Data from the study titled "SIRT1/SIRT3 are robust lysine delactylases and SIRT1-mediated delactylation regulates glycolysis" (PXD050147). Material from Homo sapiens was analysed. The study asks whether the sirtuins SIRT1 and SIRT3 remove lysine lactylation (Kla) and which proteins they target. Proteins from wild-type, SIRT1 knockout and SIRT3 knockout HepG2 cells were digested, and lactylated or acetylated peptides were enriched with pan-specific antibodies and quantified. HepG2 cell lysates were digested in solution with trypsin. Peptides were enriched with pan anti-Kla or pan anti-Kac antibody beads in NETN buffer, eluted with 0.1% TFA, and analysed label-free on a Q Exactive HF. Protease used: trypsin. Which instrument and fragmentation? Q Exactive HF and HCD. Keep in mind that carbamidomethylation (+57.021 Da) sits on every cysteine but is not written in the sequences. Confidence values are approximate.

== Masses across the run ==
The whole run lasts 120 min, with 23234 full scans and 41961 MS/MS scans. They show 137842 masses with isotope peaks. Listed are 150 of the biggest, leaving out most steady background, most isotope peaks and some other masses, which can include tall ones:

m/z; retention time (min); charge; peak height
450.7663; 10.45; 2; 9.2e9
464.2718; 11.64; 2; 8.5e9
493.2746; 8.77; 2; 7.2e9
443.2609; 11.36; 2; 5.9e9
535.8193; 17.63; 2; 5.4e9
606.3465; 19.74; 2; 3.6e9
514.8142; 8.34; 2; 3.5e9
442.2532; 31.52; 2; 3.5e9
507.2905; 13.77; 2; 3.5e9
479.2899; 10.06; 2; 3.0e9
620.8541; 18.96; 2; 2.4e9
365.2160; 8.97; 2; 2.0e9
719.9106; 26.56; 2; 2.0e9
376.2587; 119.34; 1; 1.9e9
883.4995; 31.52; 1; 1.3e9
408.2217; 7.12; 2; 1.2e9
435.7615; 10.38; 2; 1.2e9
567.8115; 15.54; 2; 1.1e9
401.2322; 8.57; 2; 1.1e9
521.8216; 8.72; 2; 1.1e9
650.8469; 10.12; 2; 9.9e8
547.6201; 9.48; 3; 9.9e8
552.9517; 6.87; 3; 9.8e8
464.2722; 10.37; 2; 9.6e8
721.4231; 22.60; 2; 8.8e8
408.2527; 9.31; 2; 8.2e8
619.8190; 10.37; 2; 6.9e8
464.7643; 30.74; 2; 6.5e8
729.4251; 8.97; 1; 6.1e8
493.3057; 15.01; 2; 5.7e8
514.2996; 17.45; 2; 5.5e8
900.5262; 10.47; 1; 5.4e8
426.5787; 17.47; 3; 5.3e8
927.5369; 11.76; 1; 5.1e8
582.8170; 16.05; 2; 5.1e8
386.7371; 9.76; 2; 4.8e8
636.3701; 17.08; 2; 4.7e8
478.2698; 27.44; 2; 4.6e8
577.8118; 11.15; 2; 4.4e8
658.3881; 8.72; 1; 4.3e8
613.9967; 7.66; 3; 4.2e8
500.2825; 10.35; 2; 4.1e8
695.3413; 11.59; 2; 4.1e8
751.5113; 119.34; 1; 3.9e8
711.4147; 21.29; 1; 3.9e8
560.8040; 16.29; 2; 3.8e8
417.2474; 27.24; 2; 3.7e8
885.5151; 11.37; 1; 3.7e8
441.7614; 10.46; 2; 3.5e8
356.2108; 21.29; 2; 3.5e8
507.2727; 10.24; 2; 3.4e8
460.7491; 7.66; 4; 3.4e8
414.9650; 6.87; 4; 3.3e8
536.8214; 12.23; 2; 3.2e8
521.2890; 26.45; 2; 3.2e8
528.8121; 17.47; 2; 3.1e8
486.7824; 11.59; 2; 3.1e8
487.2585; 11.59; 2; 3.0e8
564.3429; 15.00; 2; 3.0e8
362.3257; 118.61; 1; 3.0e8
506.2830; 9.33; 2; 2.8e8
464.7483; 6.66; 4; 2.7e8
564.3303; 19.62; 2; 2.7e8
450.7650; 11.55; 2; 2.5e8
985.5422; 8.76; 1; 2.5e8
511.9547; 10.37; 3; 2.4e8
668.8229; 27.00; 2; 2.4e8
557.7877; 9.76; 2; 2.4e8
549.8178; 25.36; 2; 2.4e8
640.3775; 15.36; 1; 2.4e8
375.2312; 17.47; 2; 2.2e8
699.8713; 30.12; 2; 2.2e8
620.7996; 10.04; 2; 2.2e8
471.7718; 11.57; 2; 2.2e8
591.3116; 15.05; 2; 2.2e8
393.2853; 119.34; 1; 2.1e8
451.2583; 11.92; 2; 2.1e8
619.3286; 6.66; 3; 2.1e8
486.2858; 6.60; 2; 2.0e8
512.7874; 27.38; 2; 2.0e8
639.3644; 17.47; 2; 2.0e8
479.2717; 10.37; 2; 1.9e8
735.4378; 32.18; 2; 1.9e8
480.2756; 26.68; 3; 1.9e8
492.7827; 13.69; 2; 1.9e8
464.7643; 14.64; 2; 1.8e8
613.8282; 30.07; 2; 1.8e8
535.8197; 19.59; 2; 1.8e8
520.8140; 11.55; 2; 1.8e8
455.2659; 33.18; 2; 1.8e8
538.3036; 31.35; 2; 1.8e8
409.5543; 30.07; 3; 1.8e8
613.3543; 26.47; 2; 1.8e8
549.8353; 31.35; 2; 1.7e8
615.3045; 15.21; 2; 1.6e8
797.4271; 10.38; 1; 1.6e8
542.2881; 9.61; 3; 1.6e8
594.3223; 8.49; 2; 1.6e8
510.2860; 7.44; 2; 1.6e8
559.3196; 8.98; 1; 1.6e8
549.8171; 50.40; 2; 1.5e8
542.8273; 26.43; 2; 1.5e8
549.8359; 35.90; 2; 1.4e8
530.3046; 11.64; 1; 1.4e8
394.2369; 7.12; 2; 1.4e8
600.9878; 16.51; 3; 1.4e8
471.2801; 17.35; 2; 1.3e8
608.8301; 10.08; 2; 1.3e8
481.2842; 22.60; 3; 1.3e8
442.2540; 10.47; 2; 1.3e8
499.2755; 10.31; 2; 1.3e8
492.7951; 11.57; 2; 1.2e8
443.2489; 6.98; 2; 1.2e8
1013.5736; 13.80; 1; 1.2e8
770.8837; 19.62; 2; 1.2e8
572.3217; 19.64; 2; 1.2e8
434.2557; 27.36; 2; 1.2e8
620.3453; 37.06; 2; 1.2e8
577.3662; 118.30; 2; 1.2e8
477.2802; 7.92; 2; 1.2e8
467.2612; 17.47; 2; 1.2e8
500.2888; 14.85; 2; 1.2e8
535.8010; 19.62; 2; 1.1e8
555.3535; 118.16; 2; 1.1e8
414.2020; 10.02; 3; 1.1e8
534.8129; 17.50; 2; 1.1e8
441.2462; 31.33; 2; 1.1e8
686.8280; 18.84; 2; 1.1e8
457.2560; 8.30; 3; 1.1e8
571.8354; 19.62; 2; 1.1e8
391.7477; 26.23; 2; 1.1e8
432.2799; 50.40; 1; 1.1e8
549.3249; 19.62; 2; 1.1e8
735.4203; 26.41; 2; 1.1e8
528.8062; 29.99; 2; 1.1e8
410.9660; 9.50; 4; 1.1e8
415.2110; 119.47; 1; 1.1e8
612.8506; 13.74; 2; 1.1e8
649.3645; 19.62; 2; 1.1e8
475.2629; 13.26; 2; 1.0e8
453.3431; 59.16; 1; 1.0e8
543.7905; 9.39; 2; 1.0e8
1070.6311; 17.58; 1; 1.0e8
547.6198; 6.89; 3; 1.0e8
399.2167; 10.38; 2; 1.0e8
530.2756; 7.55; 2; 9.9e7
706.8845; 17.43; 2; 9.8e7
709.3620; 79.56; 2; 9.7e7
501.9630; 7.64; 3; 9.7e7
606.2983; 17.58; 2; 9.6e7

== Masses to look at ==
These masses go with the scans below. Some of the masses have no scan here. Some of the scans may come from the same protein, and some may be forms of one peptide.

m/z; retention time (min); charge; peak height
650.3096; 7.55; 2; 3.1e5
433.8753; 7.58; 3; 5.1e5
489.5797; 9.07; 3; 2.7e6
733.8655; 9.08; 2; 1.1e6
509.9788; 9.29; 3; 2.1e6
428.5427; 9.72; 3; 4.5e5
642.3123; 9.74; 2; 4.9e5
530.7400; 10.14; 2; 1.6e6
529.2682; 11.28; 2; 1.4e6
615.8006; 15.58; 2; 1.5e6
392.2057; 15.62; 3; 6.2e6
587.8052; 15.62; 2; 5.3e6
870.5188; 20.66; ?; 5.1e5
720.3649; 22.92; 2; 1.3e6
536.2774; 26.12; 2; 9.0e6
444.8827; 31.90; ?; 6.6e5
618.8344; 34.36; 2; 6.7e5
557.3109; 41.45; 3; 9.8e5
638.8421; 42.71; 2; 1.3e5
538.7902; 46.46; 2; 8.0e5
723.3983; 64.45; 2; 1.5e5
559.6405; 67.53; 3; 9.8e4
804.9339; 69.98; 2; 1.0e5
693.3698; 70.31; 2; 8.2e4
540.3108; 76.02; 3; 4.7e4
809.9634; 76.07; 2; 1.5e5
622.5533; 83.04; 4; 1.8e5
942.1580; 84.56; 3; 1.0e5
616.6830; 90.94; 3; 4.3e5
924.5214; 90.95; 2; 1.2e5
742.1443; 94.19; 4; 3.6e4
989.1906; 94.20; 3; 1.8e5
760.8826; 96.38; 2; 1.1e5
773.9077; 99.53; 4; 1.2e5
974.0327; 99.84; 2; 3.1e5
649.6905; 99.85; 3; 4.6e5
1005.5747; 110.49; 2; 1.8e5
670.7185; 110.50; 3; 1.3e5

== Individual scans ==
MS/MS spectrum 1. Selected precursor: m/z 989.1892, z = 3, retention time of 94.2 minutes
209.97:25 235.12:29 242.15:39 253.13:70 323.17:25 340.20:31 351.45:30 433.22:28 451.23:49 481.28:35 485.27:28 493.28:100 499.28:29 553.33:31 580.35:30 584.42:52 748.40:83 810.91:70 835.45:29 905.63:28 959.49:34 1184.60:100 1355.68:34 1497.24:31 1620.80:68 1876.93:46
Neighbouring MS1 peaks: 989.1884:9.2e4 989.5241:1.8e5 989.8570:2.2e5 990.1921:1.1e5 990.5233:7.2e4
Ions assigned: y2-H2O+ = 235.12, b3+ = 242.15, y2+ = 253.13, PPQ internal = 323.17, y4-H2O+ = 433.22, y4+ = 451.23, b6+ = 485.27, PPQK[Acetyl] internal = 493.28, b7-H2O+ = 580.35, y15++ = 810.91, y22++ = 1184.60, y12+ = 1355.68, y15+ = 1620.80
Best hit: GLAVSGLPPQK[Acetyl]PSAPPAPELNNSLHPTPH
Estimated confidence: 0.90

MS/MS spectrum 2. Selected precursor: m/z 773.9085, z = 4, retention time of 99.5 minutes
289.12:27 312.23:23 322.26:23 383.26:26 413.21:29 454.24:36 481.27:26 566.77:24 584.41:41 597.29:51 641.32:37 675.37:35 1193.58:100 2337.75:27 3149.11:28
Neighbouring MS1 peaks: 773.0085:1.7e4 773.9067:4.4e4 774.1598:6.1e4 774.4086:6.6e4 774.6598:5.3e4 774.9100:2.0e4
Ions assigned: b3+ = 312.23, b4+ = 383.26, y3+ = 413.21, PVWA internal = 454.24, y10++ = 597.29, y5+ = 641.32, b6+ = 675.37, y10+ = 1193.58
Best hit: VVLAYEPVWAIGTGK[Acetyl]TATPQQAQEVHEK
Estimated confidence: 0.60

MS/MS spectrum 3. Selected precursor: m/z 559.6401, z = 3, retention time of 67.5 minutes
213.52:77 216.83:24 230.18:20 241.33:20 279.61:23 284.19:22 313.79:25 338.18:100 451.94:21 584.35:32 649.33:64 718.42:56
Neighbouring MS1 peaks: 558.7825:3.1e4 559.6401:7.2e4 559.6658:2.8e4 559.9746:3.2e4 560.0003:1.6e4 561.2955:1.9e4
Ions assigned: b2+ = 284.19, y2+ = 338.18, y5+ = 649.33
Best hit: IK[Acetyl]ATVMDVKPVDYR
Estimated confidence: 0.45
Lower-ranked matches: IKATVMDVK[Acetyl]PVDYR (confidence 0.15)
These differ only in where the modification sits.

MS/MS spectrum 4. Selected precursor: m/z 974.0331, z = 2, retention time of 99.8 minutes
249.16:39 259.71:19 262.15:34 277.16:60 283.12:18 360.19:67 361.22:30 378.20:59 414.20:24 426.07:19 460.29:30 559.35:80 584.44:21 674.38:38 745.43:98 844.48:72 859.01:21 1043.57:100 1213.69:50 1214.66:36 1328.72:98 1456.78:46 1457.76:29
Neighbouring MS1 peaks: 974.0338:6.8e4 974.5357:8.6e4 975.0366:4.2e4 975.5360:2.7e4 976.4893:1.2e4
Ions assigned: a2+ = 249.16, y2+ = 262.15, b2+ = 277.16, b3-H2O+ = 360.19, y3+ = 361.22, b3+ = 378.20, y4+ = 460.29, y5+ = 559.35, y6+ = 674.38, y7+ = 745.43, y8+ = 844.48, y10+ = 1043.57, y11+ = 1213.69, y12+ = 1328.72, y13+ = 1456.78
Best hit: LYTLQDK[Acetyl]AQVADVVVSR
Estimated confidence: 0.99

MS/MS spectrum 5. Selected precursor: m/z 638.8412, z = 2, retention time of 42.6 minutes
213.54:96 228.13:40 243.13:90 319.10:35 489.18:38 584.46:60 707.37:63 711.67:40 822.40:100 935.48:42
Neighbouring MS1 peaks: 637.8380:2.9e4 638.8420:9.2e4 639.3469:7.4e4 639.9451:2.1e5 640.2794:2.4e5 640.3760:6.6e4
Ions assigned: b2+ = 243.13, y6+ = 707.37, y7+ = 822.40, y8+ = 935.48
Best hit: LEVLDSTK[Acetyl]SSR
Estimated confidence: 0.90

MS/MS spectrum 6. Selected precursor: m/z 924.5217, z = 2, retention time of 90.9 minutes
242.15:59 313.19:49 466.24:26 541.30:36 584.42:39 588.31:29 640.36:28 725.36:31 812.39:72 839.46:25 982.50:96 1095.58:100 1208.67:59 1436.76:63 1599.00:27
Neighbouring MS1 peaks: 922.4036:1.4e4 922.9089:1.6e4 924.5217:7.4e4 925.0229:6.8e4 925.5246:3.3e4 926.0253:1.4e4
Ions assigned: b3+ = 242.15, b4+ = 313.19, y5+ = 588.31, b7+ = 640.36, y6+ = 725.36, y7+ = 812.39, y15++ = 839.46, y8+ = 982.50, y9+ = 1095.58, y10+ = 1208.67, y12+ = 1436.76
Best hit: VAAAVDLIIK[Acetyl]SHQGLDR
Estimated confidence: 0.99

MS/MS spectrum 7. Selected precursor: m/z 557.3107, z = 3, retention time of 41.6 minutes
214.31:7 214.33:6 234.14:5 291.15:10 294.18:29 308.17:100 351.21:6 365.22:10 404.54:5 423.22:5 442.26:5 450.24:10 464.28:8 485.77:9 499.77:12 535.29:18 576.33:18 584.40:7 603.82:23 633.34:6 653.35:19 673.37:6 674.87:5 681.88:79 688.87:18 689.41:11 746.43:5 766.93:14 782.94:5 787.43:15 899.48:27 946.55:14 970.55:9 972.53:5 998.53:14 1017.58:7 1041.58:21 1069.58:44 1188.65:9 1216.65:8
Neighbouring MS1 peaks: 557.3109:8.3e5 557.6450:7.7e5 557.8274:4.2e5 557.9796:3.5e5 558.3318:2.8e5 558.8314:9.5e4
Ions assigned: b2-NH3+ = 291.15, y2+ = 294.18, b2+ = 308.17, PPR internal = 351.21, y3+ = 365.22, PPEV internal = 423.22, y4+ = 464.28, PPRPQ internal = 576.33, b10++ = 603.82, b11++ = 653.35, y6-NH3+ = 673.37, y12++ = 681.88, b12++ = 688.87, y13++ = 766.93, y7+ = 787.43, b10-H2O+ = 1188.65
Best hit: HK[Acetyl]PPRPQPPEVAFK
Estimated confidence: 0.90

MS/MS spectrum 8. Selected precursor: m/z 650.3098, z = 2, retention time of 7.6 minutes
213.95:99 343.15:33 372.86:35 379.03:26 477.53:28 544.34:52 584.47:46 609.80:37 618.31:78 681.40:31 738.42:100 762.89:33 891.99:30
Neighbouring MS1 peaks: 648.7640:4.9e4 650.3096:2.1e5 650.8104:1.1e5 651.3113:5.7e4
Ions assigned: y4+ = 544.34, prec-CH4SO++ = 618.31, y5+ = 681.40, y6+ = 738.42
Best hit: GM[Oxidation]DNQGHK[Acetyl]NLK
Estimated confidence: 0.80
Lower-ranked matches: GM[Oxidation]DNQGHKNLK[Acetyl] (confidence 0.10)
These differ only in where the modification sits.

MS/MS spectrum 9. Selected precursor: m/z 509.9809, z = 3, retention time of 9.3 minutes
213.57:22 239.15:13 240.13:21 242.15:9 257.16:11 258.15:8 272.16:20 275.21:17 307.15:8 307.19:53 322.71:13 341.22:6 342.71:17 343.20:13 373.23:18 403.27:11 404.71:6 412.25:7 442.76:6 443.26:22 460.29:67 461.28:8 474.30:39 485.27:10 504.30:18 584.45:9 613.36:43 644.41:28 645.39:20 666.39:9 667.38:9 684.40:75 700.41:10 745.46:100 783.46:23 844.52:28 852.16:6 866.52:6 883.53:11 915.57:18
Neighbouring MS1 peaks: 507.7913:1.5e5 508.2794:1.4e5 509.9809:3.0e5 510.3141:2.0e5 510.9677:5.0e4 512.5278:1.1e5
Ions assigned: -
Best hit: unknown

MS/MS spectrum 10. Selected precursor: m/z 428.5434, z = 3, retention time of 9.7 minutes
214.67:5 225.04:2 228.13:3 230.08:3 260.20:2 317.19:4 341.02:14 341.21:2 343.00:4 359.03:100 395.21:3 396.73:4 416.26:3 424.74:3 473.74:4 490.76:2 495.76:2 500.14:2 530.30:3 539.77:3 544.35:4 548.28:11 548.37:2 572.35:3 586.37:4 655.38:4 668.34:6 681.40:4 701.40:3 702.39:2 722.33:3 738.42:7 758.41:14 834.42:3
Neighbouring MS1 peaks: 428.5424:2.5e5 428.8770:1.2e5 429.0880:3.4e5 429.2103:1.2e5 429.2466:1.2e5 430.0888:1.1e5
Ions assigned: y2+ = 260.20, y5++ = 341.21, y8++ = 490.76, y9-NH3++ = 539.77, y4+ = 544.35, y9++ = 548.28, y5+ = 681.40, y6+ = 738.42
Best hit: GMDNQGHK[Acetyl]NLK
Estimated confidence: 0.98

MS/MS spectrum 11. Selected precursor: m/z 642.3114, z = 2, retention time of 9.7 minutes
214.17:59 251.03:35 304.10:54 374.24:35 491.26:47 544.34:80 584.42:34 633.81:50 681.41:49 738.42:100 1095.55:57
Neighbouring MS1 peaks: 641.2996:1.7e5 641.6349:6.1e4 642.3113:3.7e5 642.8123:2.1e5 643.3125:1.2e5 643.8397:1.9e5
Same neutral mass as scan 10, at another charge and at about the same time. Recurring here: that scan's y4+, y5+ and y6+.
Ions assigned: b3+ = 304.10, y3+ = 374.24, y4+ = 544.34, prec-NH3++ = 633.81, y5+ = 681.41, y6+ = 738.42, y9+ = 1095.55
Best hit: GMDNQGHK[Acetyl]NLK
Estimated confidence: 0.98

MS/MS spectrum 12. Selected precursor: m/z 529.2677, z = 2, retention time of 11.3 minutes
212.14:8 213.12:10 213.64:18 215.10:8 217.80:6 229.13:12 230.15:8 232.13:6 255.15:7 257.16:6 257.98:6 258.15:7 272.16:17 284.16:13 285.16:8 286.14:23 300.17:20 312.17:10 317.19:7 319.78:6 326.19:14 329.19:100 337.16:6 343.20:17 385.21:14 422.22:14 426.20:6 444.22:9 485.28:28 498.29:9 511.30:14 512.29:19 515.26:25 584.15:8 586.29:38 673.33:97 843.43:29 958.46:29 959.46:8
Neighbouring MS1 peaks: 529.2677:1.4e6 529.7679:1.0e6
Ions assigned: b2+ = 215.10, K[Acetyl]S-CO internal = 230.15, K[Acetyl]S internal = 258.15, DK[Acetyl] internal = 286.14, y3-NH3+ = 312.17, y3+ = 329.19, b3+ = 385.21, y8++ = 422.22, y4+ = 444.22, y5+ = 515.26, y6+ = 586.29, y7+ = 673.33, y8+ = 843.43, y9+ = 958.46
Best hit: VDK[Acetyl]SAADGPR
Estimated confidence: 0.99

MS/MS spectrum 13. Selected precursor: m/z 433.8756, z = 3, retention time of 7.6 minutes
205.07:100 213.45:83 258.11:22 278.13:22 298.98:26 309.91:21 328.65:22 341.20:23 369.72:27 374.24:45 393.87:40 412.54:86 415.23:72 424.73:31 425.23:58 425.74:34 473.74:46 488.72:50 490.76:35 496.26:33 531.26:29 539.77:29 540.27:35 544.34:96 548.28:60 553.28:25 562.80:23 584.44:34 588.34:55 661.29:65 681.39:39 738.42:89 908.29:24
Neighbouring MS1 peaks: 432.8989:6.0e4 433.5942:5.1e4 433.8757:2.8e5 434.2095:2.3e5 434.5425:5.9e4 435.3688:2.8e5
Against scan 10, the neutral mass is about 16.00 Da heavier. Shared peaks include that scan's y4+, y5+, y5++, y6+, y8++ and y9++.
Ions assigned: y5++ = 341.20, y6++ = 369.72, y3+ = 374.24, prec-CH4SO+++ = 412.54, y7-NH3++ = 425.23, y8++ = 490.76, y9-NH3++ = 539.77, y9-NH3++ M+1 = 540.27, y4+ = 544.34, y9++ = 548.28, y5+ = 681.39, y6+ = 738.42
Best hit: GM[Oxidation]DNQGHK[Acetyl]NLK
Estimated confidence: 0.90
Lower-ranked matches: GM[Oxidation]DNQGHKNLK[Acetyl] (confidence 0.05)
These differ only in where the modification sits.

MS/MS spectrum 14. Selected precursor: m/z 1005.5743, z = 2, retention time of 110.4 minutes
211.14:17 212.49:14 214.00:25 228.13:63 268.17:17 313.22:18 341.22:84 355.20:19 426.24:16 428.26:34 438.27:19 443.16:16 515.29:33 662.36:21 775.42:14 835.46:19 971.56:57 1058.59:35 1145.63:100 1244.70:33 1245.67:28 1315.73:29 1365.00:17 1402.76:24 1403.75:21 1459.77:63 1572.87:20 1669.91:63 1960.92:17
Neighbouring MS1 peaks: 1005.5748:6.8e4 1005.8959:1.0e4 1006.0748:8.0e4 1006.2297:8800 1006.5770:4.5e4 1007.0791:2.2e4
Ions assigned: LP internal = 211.14, b2+ = 228.13, GLP internal = 268.17, a3+ = 313.22, b3+ = 341.22, PLGS internal = 355.20, PLGSA internal = 426.24, y4+ = 428.26, b4+ = 438.27, y5+ = 515.29, y6+ = 662.36, y17++ = 835.46, y9+ = 971.56, y10+ = 1058.59, y11+ = 1145.63, y12+ = 1244.70, y13+ = 1315.73, y14+ = 1402.76, y15+ = 1459.77, y16+ = 1572.87, y17+ = 1669.91
Best hit: K[Acetyl]GLPLGSAVSSPVLFSPVGR
Estimated confidence: 0.99

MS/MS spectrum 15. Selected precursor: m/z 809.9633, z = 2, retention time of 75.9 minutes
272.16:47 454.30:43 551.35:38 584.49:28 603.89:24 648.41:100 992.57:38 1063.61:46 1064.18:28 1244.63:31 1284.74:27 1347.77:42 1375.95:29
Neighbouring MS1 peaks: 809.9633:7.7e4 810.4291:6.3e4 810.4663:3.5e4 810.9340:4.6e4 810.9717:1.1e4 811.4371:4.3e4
Ions assigned: b2+ = 272.16, y4+ = 454.30, y5+ = 551.35, y6+ = 648.41, y10+ = 992.57, y11+ = 1063.61, y14+ = 1347.77
Best hit: TK[Acetyl]NGIAGSSLPPPPIK
Estimated confidence: 0.90

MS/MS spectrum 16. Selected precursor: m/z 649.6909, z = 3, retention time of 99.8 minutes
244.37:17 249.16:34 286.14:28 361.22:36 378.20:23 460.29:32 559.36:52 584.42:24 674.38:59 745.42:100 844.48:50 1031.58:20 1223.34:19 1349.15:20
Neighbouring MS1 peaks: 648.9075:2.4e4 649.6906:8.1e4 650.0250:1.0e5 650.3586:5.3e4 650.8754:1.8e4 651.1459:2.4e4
Same neutral mass as scan 4, at another charge and at about the same time. The peaks in common include scan 4's b3+, y3+, y4+, y5+, y6+, y7+ and y8+.
Ions assigned: a2+ = 249.16, DK[Acetyl] internal = 286.14, y3+ = 361.22, b3+ = 378.20, y4+ = 460.29, y5+ = 559.36, y6+ = 674.38, y7+ = 745.42, y8+ = 844.48
Best hit: LYTLQDK[Acetyl]AQVADVVVSR
Estimated confidence: 0.90

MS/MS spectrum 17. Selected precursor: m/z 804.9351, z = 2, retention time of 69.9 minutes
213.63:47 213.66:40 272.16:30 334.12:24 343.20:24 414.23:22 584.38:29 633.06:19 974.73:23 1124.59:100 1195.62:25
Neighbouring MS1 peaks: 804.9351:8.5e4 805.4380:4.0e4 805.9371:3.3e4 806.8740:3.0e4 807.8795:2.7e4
Ions assigned: b2+ = 272.16, b3+ = 343.20, b4+ = 414.23, y10+ = 1124.59, y11+ = 1195.62
Best hit: TK[Acetyl]AAAPGVEDEPLLR
Estimated confidence: 0.90

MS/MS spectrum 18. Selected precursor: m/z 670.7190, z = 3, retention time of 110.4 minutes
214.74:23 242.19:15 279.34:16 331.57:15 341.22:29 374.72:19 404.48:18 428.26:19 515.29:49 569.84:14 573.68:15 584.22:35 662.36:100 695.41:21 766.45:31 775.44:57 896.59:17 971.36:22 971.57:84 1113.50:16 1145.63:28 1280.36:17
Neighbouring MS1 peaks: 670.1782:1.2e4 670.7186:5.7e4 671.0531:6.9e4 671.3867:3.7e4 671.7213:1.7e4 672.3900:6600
The same neutral mass as scan 14, in a different charge state and at about the same time. Recurring here: scan 14's b3+, y4+, y5+, y6+, y9+ and y11+.
Ions assigned: b3+ = 341.22, b8-H2O++ = 374.72, y4+ = 428.26, y5+ = 515.29, y6+ = 662.36, b7+ = 695.41, b8+ = 766.45, y7+ = 775.44, y9+ = 971.57, y11+ = 1145.63
Best hit: K[Acetyl]GLPLGSAVSSPVLFSPVGR
Estimated confidence: 0.85

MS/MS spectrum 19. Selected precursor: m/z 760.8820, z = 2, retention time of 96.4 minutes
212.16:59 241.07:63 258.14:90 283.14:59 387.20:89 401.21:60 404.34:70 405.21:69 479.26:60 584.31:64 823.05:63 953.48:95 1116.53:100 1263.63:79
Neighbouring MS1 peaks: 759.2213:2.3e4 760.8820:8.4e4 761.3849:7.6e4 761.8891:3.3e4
Ions assigned: b2+ = 258.14, b3-H2O+ = 387.20, b3+ = 405.21, y8+ = 953.48, y9+ = 1116.53, y10+ = 1263.63
Best hit: K[Acetyl]SFYGSTLFLCR
Estimated confidence: 0.90

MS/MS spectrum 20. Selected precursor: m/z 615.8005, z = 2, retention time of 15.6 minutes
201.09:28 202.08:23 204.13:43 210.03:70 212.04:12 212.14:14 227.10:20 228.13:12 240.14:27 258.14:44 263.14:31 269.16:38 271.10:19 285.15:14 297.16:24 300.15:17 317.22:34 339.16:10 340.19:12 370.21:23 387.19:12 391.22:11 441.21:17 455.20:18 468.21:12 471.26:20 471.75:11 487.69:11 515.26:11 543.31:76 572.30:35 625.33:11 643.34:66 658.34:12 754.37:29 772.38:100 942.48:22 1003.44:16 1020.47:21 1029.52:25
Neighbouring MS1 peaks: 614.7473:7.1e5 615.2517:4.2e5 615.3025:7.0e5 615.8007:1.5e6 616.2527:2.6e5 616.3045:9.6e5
Ions assigned: EA internal = 201.09, b3+ = 202.08, SK[Acetyl]-H2O internal = 240.14, SK[Acetyl] internal = 258.14, y2+ = 269.16, b4-H2O+ = 271.10, K[Acetyl]E internal = 300.15, y3+ = 370.21, SK[Acetyl]E internal = 387.19, b5-H2O+ = 441.21, y4+ = 471.26, y8++ = 471.75, y9++ = 515.26, y5+ = 572.30, y6-H2O+ = 625.33, y6+ = 643.34, y7-H2O+ = 754.37, y7+ = 772.38, y8+ = 942.48, y9+ = 1029.52
Best hit: SGGSK[Acetyl]EATTTLH
Estimated confidence: 0.99

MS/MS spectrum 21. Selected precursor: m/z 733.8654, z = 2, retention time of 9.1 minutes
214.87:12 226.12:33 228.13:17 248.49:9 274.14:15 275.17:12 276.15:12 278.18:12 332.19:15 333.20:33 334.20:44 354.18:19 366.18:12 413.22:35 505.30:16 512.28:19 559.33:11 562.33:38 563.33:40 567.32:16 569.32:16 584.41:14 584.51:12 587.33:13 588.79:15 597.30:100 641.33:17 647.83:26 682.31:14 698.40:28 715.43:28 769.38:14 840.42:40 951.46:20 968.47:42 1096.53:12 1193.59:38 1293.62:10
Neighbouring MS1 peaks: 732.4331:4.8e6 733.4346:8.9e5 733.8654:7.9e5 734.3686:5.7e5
Ions assigned: PQ internal = 226.12, b3+ = 274.14, y2+ = 276.15, PQQ internal = 354.18, y3+ = 413.22, y4+ = 512.28, y10-NH3++ = 588.79, y10++ = 597.30, y5+ = 641.33, y11++ = 647.83, PQQAQE internal = 682.31, y6+ = 769.38, y7+ = 840.42, y8-NH3+ = 951.46, y8+ = 968.47, y9+ = 1096.53, y10+ = 1193.59
Best hit: TATPQQAQEVHEK
Estimated confidence: 0.99

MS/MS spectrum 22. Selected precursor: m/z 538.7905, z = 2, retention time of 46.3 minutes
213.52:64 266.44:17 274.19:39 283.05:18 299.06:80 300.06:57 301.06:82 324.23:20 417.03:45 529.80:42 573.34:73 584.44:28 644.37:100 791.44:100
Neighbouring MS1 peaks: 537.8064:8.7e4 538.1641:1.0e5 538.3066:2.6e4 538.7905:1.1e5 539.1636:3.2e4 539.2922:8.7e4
Ions assigned: y2+ = 274.19, y4+ = 573.34, y5+ = 644.37, y6+ = 791.44
Best hit: EGVFAK[Acetyl]EVR
Estimated confidence: 0.99

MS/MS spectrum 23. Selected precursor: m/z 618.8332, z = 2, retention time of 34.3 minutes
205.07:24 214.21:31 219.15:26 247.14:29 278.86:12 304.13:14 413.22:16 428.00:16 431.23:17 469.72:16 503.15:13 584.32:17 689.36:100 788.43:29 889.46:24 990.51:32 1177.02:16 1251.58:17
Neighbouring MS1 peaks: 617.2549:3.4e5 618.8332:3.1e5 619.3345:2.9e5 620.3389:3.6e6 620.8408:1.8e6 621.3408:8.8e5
Ions assigned: a2+ = 219.15, b2+ = 247.14, b4-H2O+ = 431.23, y6+ = 689.36, y7+ = 788.43, y8+ = 889.46, y9+ = 990.51
Best hit: VFTTVGSAEK[Acetyl]R
Estimated confidence: 0.90

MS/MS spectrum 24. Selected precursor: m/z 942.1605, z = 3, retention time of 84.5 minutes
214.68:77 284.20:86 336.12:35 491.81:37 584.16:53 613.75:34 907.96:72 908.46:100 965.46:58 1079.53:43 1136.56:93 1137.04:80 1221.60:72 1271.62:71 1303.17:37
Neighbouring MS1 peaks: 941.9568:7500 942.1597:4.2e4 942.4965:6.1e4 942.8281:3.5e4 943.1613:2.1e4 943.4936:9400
Ions assigned: b3+ = 284.20, y17++ = 907.96, y17++ M+1 = 908.46, y18++ = 965.46, y20++ = 1079.53, y21++ = 1136.56, y22++ = 1221.60
Best hit: AVIVK[Acetyl]NIDDGTSDRPYSHALVAGIDR
Estimated confidence: 0.60

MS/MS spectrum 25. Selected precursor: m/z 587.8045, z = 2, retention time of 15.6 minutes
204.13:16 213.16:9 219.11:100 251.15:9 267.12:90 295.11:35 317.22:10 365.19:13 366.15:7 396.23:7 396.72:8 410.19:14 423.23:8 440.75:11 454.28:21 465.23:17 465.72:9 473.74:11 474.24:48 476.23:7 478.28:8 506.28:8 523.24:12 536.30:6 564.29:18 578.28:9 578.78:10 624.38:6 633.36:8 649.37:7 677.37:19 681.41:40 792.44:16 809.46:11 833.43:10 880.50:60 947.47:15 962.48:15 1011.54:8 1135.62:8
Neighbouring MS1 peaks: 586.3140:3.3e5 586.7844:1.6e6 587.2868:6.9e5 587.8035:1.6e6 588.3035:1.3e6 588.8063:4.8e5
Ions assigned: y2+ = 204.13, HI internal = 251.15, a2+ = 267.12, b2+ = 295.11, y3+ = 317.22, GK[Acetyl]H internal = 365.19, b3+ = 366.15, y7-NH3++ = 396.72, y8++ = 440.75, y4+ = 454.28, GK[Acetyl]HI internal = 478.28, y9++ = 506.28, y5+ = 624.38, y6+ = 681.41, y7-NH3+ = 792.44, y7+ = 809.46, y8+ = 880.50, y9+ = 1011.54
Best hit: YMAQGK[Acetyl]HIGK
Estimated confidence: 0.99

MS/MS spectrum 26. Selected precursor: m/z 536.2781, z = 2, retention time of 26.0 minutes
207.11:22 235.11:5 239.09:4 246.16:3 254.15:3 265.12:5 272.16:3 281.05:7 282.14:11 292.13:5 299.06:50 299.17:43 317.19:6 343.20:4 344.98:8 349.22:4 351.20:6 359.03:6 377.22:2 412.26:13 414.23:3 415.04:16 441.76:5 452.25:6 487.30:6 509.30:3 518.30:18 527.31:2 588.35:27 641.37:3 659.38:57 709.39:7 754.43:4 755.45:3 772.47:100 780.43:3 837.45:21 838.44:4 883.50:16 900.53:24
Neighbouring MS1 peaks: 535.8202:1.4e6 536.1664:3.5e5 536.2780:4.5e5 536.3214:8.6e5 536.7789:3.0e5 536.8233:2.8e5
Ions assigned: a2+ = 207.11, b2+ = 235.11, b3+ = 292.13, y3+ = 351.20, y4+ = 452.25, y6+ = 709.39, y7+ = 780.43, y8+ = 837.45
Best hit: AYGASK[Acetyl]TFGK
Estimated confidence: 0.90

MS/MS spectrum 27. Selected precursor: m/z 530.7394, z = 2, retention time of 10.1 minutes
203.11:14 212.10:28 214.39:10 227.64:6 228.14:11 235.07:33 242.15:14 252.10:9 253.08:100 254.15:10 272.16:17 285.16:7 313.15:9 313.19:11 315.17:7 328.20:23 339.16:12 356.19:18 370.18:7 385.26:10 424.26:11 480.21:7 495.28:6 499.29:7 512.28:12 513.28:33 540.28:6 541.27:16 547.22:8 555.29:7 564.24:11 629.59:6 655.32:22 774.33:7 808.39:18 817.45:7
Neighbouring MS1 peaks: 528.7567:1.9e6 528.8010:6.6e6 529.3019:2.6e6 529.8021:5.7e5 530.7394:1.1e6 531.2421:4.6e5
Ions assigned: b2+ = 212.10, y2-H2O+ = 235.07, b3-NH3+ = 252.10, y2+ = 253.08, PSQ internal = 313.15, GK[Acetyl]S internal = 315.17, PGPS internal = 339.16, QGK[Acetyl] internal = 356.19, y4+ = 480.21, PSQGK[Acetyl] internal = 540.28, b6-NH3+ = 564.24, y7-H2O+ = 774.33, b8+ = 808.39
Best hit: NPGPSQGK[Acetyl]SM[Oxidation]
Estimated confidence: 0.90

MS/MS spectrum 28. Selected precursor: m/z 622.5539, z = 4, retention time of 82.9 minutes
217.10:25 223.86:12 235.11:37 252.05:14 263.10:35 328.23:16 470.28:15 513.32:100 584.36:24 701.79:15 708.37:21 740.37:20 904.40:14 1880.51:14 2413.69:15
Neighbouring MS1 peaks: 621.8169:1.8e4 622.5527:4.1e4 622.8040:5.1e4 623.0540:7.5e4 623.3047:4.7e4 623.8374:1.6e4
Ions assigned: a2+ = 235.11, b2+ = 263.10, y4+ = 513.32, y12-CH4SO++ = 708.37, y12++ = 740.37
Best hit: FDASFFGVHPK[Acetyl]QAHTM[Oxidation]DPQLR
Estimated confidence: 0.60

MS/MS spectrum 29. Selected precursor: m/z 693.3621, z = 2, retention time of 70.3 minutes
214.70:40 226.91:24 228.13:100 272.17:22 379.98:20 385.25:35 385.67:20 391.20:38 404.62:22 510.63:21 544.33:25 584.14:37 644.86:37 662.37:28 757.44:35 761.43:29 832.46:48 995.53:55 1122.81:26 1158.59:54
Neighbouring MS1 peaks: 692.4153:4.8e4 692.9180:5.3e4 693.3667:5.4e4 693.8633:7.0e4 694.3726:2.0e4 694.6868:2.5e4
Ions assigned: b2+ = 228.13, y3+ = 385.25, b3+ = 391.20, y5+ = 662.37, y6+ = 761.43, y7+ = 832.46, y8+ = 995.53, y9+ = 1158.59
Best hit: GK[Acetyl]YYAVNYPLR
Estimated confidence: 0.90
Lower-ranked matches: [Acetyl]-GKYYAVNYPLR (confidence 0.05)
These differ only in where the modification sits.

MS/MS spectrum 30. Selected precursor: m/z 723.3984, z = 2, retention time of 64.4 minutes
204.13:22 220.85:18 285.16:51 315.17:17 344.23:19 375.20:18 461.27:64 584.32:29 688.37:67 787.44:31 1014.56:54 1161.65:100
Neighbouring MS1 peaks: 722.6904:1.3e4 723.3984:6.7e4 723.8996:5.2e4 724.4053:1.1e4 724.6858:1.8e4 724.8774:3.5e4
Ions assigned: b3+ = 285.16, NSI internal = 315.17, FGK[Acetyl] internal = 375.20, y6+ = 688.37, y7+ = 787.44, y9+ = 1014.56, y10+ = 1161.65
Best hit: NAVFGK[Acetyl]VAQNSIR
Estimated confidence: 0.90

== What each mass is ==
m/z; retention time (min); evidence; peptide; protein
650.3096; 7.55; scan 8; GM[Oxidation]DNQGHK[Acetyl]NLK (site uncertain); ATRX
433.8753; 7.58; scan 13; GM[Oxidation]DNQGHK[Acetyl]NLK (site uncertain); ATRX
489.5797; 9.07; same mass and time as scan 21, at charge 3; TATPQQAQEVHEK; TPI1
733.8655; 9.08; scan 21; TATPQQAQEVHEK; TPI1
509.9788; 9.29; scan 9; unlabelled; -
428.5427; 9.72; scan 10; GMDNQGHK[Acetyl]NLK; ATRX
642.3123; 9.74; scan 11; GMDNQGHK[Acetyl]NLK; ATRX
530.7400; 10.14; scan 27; NPGPSQGK[Acetyl]SM[Oxidation]; ATRX
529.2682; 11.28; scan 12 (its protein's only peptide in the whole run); VDK[Acetyl]SAADGPR; FARSA (rests on one peptide)
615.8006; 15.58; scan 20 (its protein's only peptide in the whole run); SGGSK[Acetyl]EATTTLH; RRP12 (rests on one peptide)
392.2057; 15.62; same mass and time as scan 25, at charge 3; YMAQGK[Acetyl]HIGK; FASN
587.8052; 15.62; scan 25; YMAQGK[Acetyl]HIGK; FASN
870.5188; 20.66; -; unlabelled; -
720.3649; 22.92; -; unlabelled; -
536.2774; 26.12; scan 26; AYGASK[Acetyl]TFGK; RPA1
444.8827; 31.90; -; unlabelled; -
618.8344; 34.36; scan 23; VFTTVGSAEK[Acetyl]R; FASN
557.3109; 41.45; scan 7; HK[Acetyl]PPRPQPPEVAFK; KMT2D
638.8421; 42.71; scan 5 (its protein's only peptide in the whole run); LEVLDSTK[Acetyl]SSR; UQCRFS1P1 (or a close relative) (rests on one peptide)
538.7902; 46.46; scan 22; EGVFAK[Acetyl]EVR; FASN
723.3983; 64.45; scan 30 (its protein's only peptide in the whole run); NAVFGK[Acetyl]VAQNSIR; ABCB7 (rests on one peptide)
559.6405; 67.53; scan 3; IK[Acetyl]ATVMDVKPVDYR (only a guess); RPA1, if the peptide is right
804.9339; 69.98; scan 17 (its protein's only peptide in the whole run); TK[Acetyl]AAAPGVEDEPLLR; RRM2 (rests on one peptide)
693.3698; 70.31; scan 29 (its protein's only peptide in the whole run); GK[Acetyl]YYAVNYPLR (site uncertain); HDAC1 (rests on one peptide)
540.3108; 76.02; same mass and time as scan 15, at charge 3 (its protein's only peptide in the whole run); TK[Acetyl]NGIAGSSLPPPPIK; YTHDF2 (rests on one peptide)
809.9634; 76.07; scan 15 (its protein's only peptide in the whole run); TK[Acetyl]NGIAGSSLPPPPIK; YTHDF2 (rests on one peptide)
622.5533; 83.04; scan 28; FDASFFGVHPK[Acetyl]QAHTM[Oxidation]DPQLR (uncertain); FASN, if the peptide is right
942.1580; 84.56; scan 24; AVIVK[Acetyl]NIDDGTSDRPYSHALVAGIDR (uncertain); RPL27, if the peptide is right
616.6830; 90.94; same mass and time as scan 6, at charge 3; VAAAVDLIIK[Acetyl]SHQGLDR; FASN
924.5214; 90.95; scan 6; VAAAVDLIIK[Acetyl]SHQGLDR; FASN
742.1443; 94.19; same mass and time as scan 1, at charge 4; GLAVSGLPPQK[Acetyl]PSAPPAPELNNSLHPTPH; KMT2D
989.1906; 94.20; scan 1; GLAVSGLPPQK[Acetyl]PSAPPAPELNNSLHPTPH; KMT2D
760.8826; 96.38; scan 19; K[Acetyl]SFYGSTLFLCR; FASN
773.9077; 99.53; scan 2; VVLAYEPVWAIGTGK[Acetyl]TATPQQAQEVHEK (uncertain); TPI1, if the peptide is right
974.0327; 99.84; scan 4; LYTLQDK[Acetyl]AQVADVVVSR; FASN
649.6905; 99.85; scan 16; LYTLQDK[Acetyl]AQVADVVVSR; FASN
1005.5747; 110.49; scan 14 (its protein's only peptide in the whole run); K[Acetyl]GLPLGSAVSSPVLFSPVGR; NUP133 (rests on one peptide)
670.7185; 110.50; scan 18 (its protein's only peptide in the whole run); K[Acetyl]GLPLGSAVSSPVLFSPVGR; NUP133 (rests on one peptide)

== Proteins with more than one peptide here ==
- Scans 1 and 7: 2 peptides of Histone-lysine N-methyltransferase 2D (KMT2D, O14686). These scans cover residues 2467-2480 and 2923-2951 of its 5537 residues.
- Scans 4, 6, 16, 19, 22, 23 and 25: 6 peptides of Fatty acid synthase (FASN, P49327). These scans cover residues 668-676, 1066-1082, 1393-1404, 1695-1705, 1842-1851 and 2397-2413 of its 2511 residues. Scan 28 may belong here too.
- Scans 8, 10, 11, 13 and 27: 2 peptides of Transcriptional regulator ATRX (ATRX, P46100). These scans cover residues 859-869 and 2483-2492 of its 2492 residues.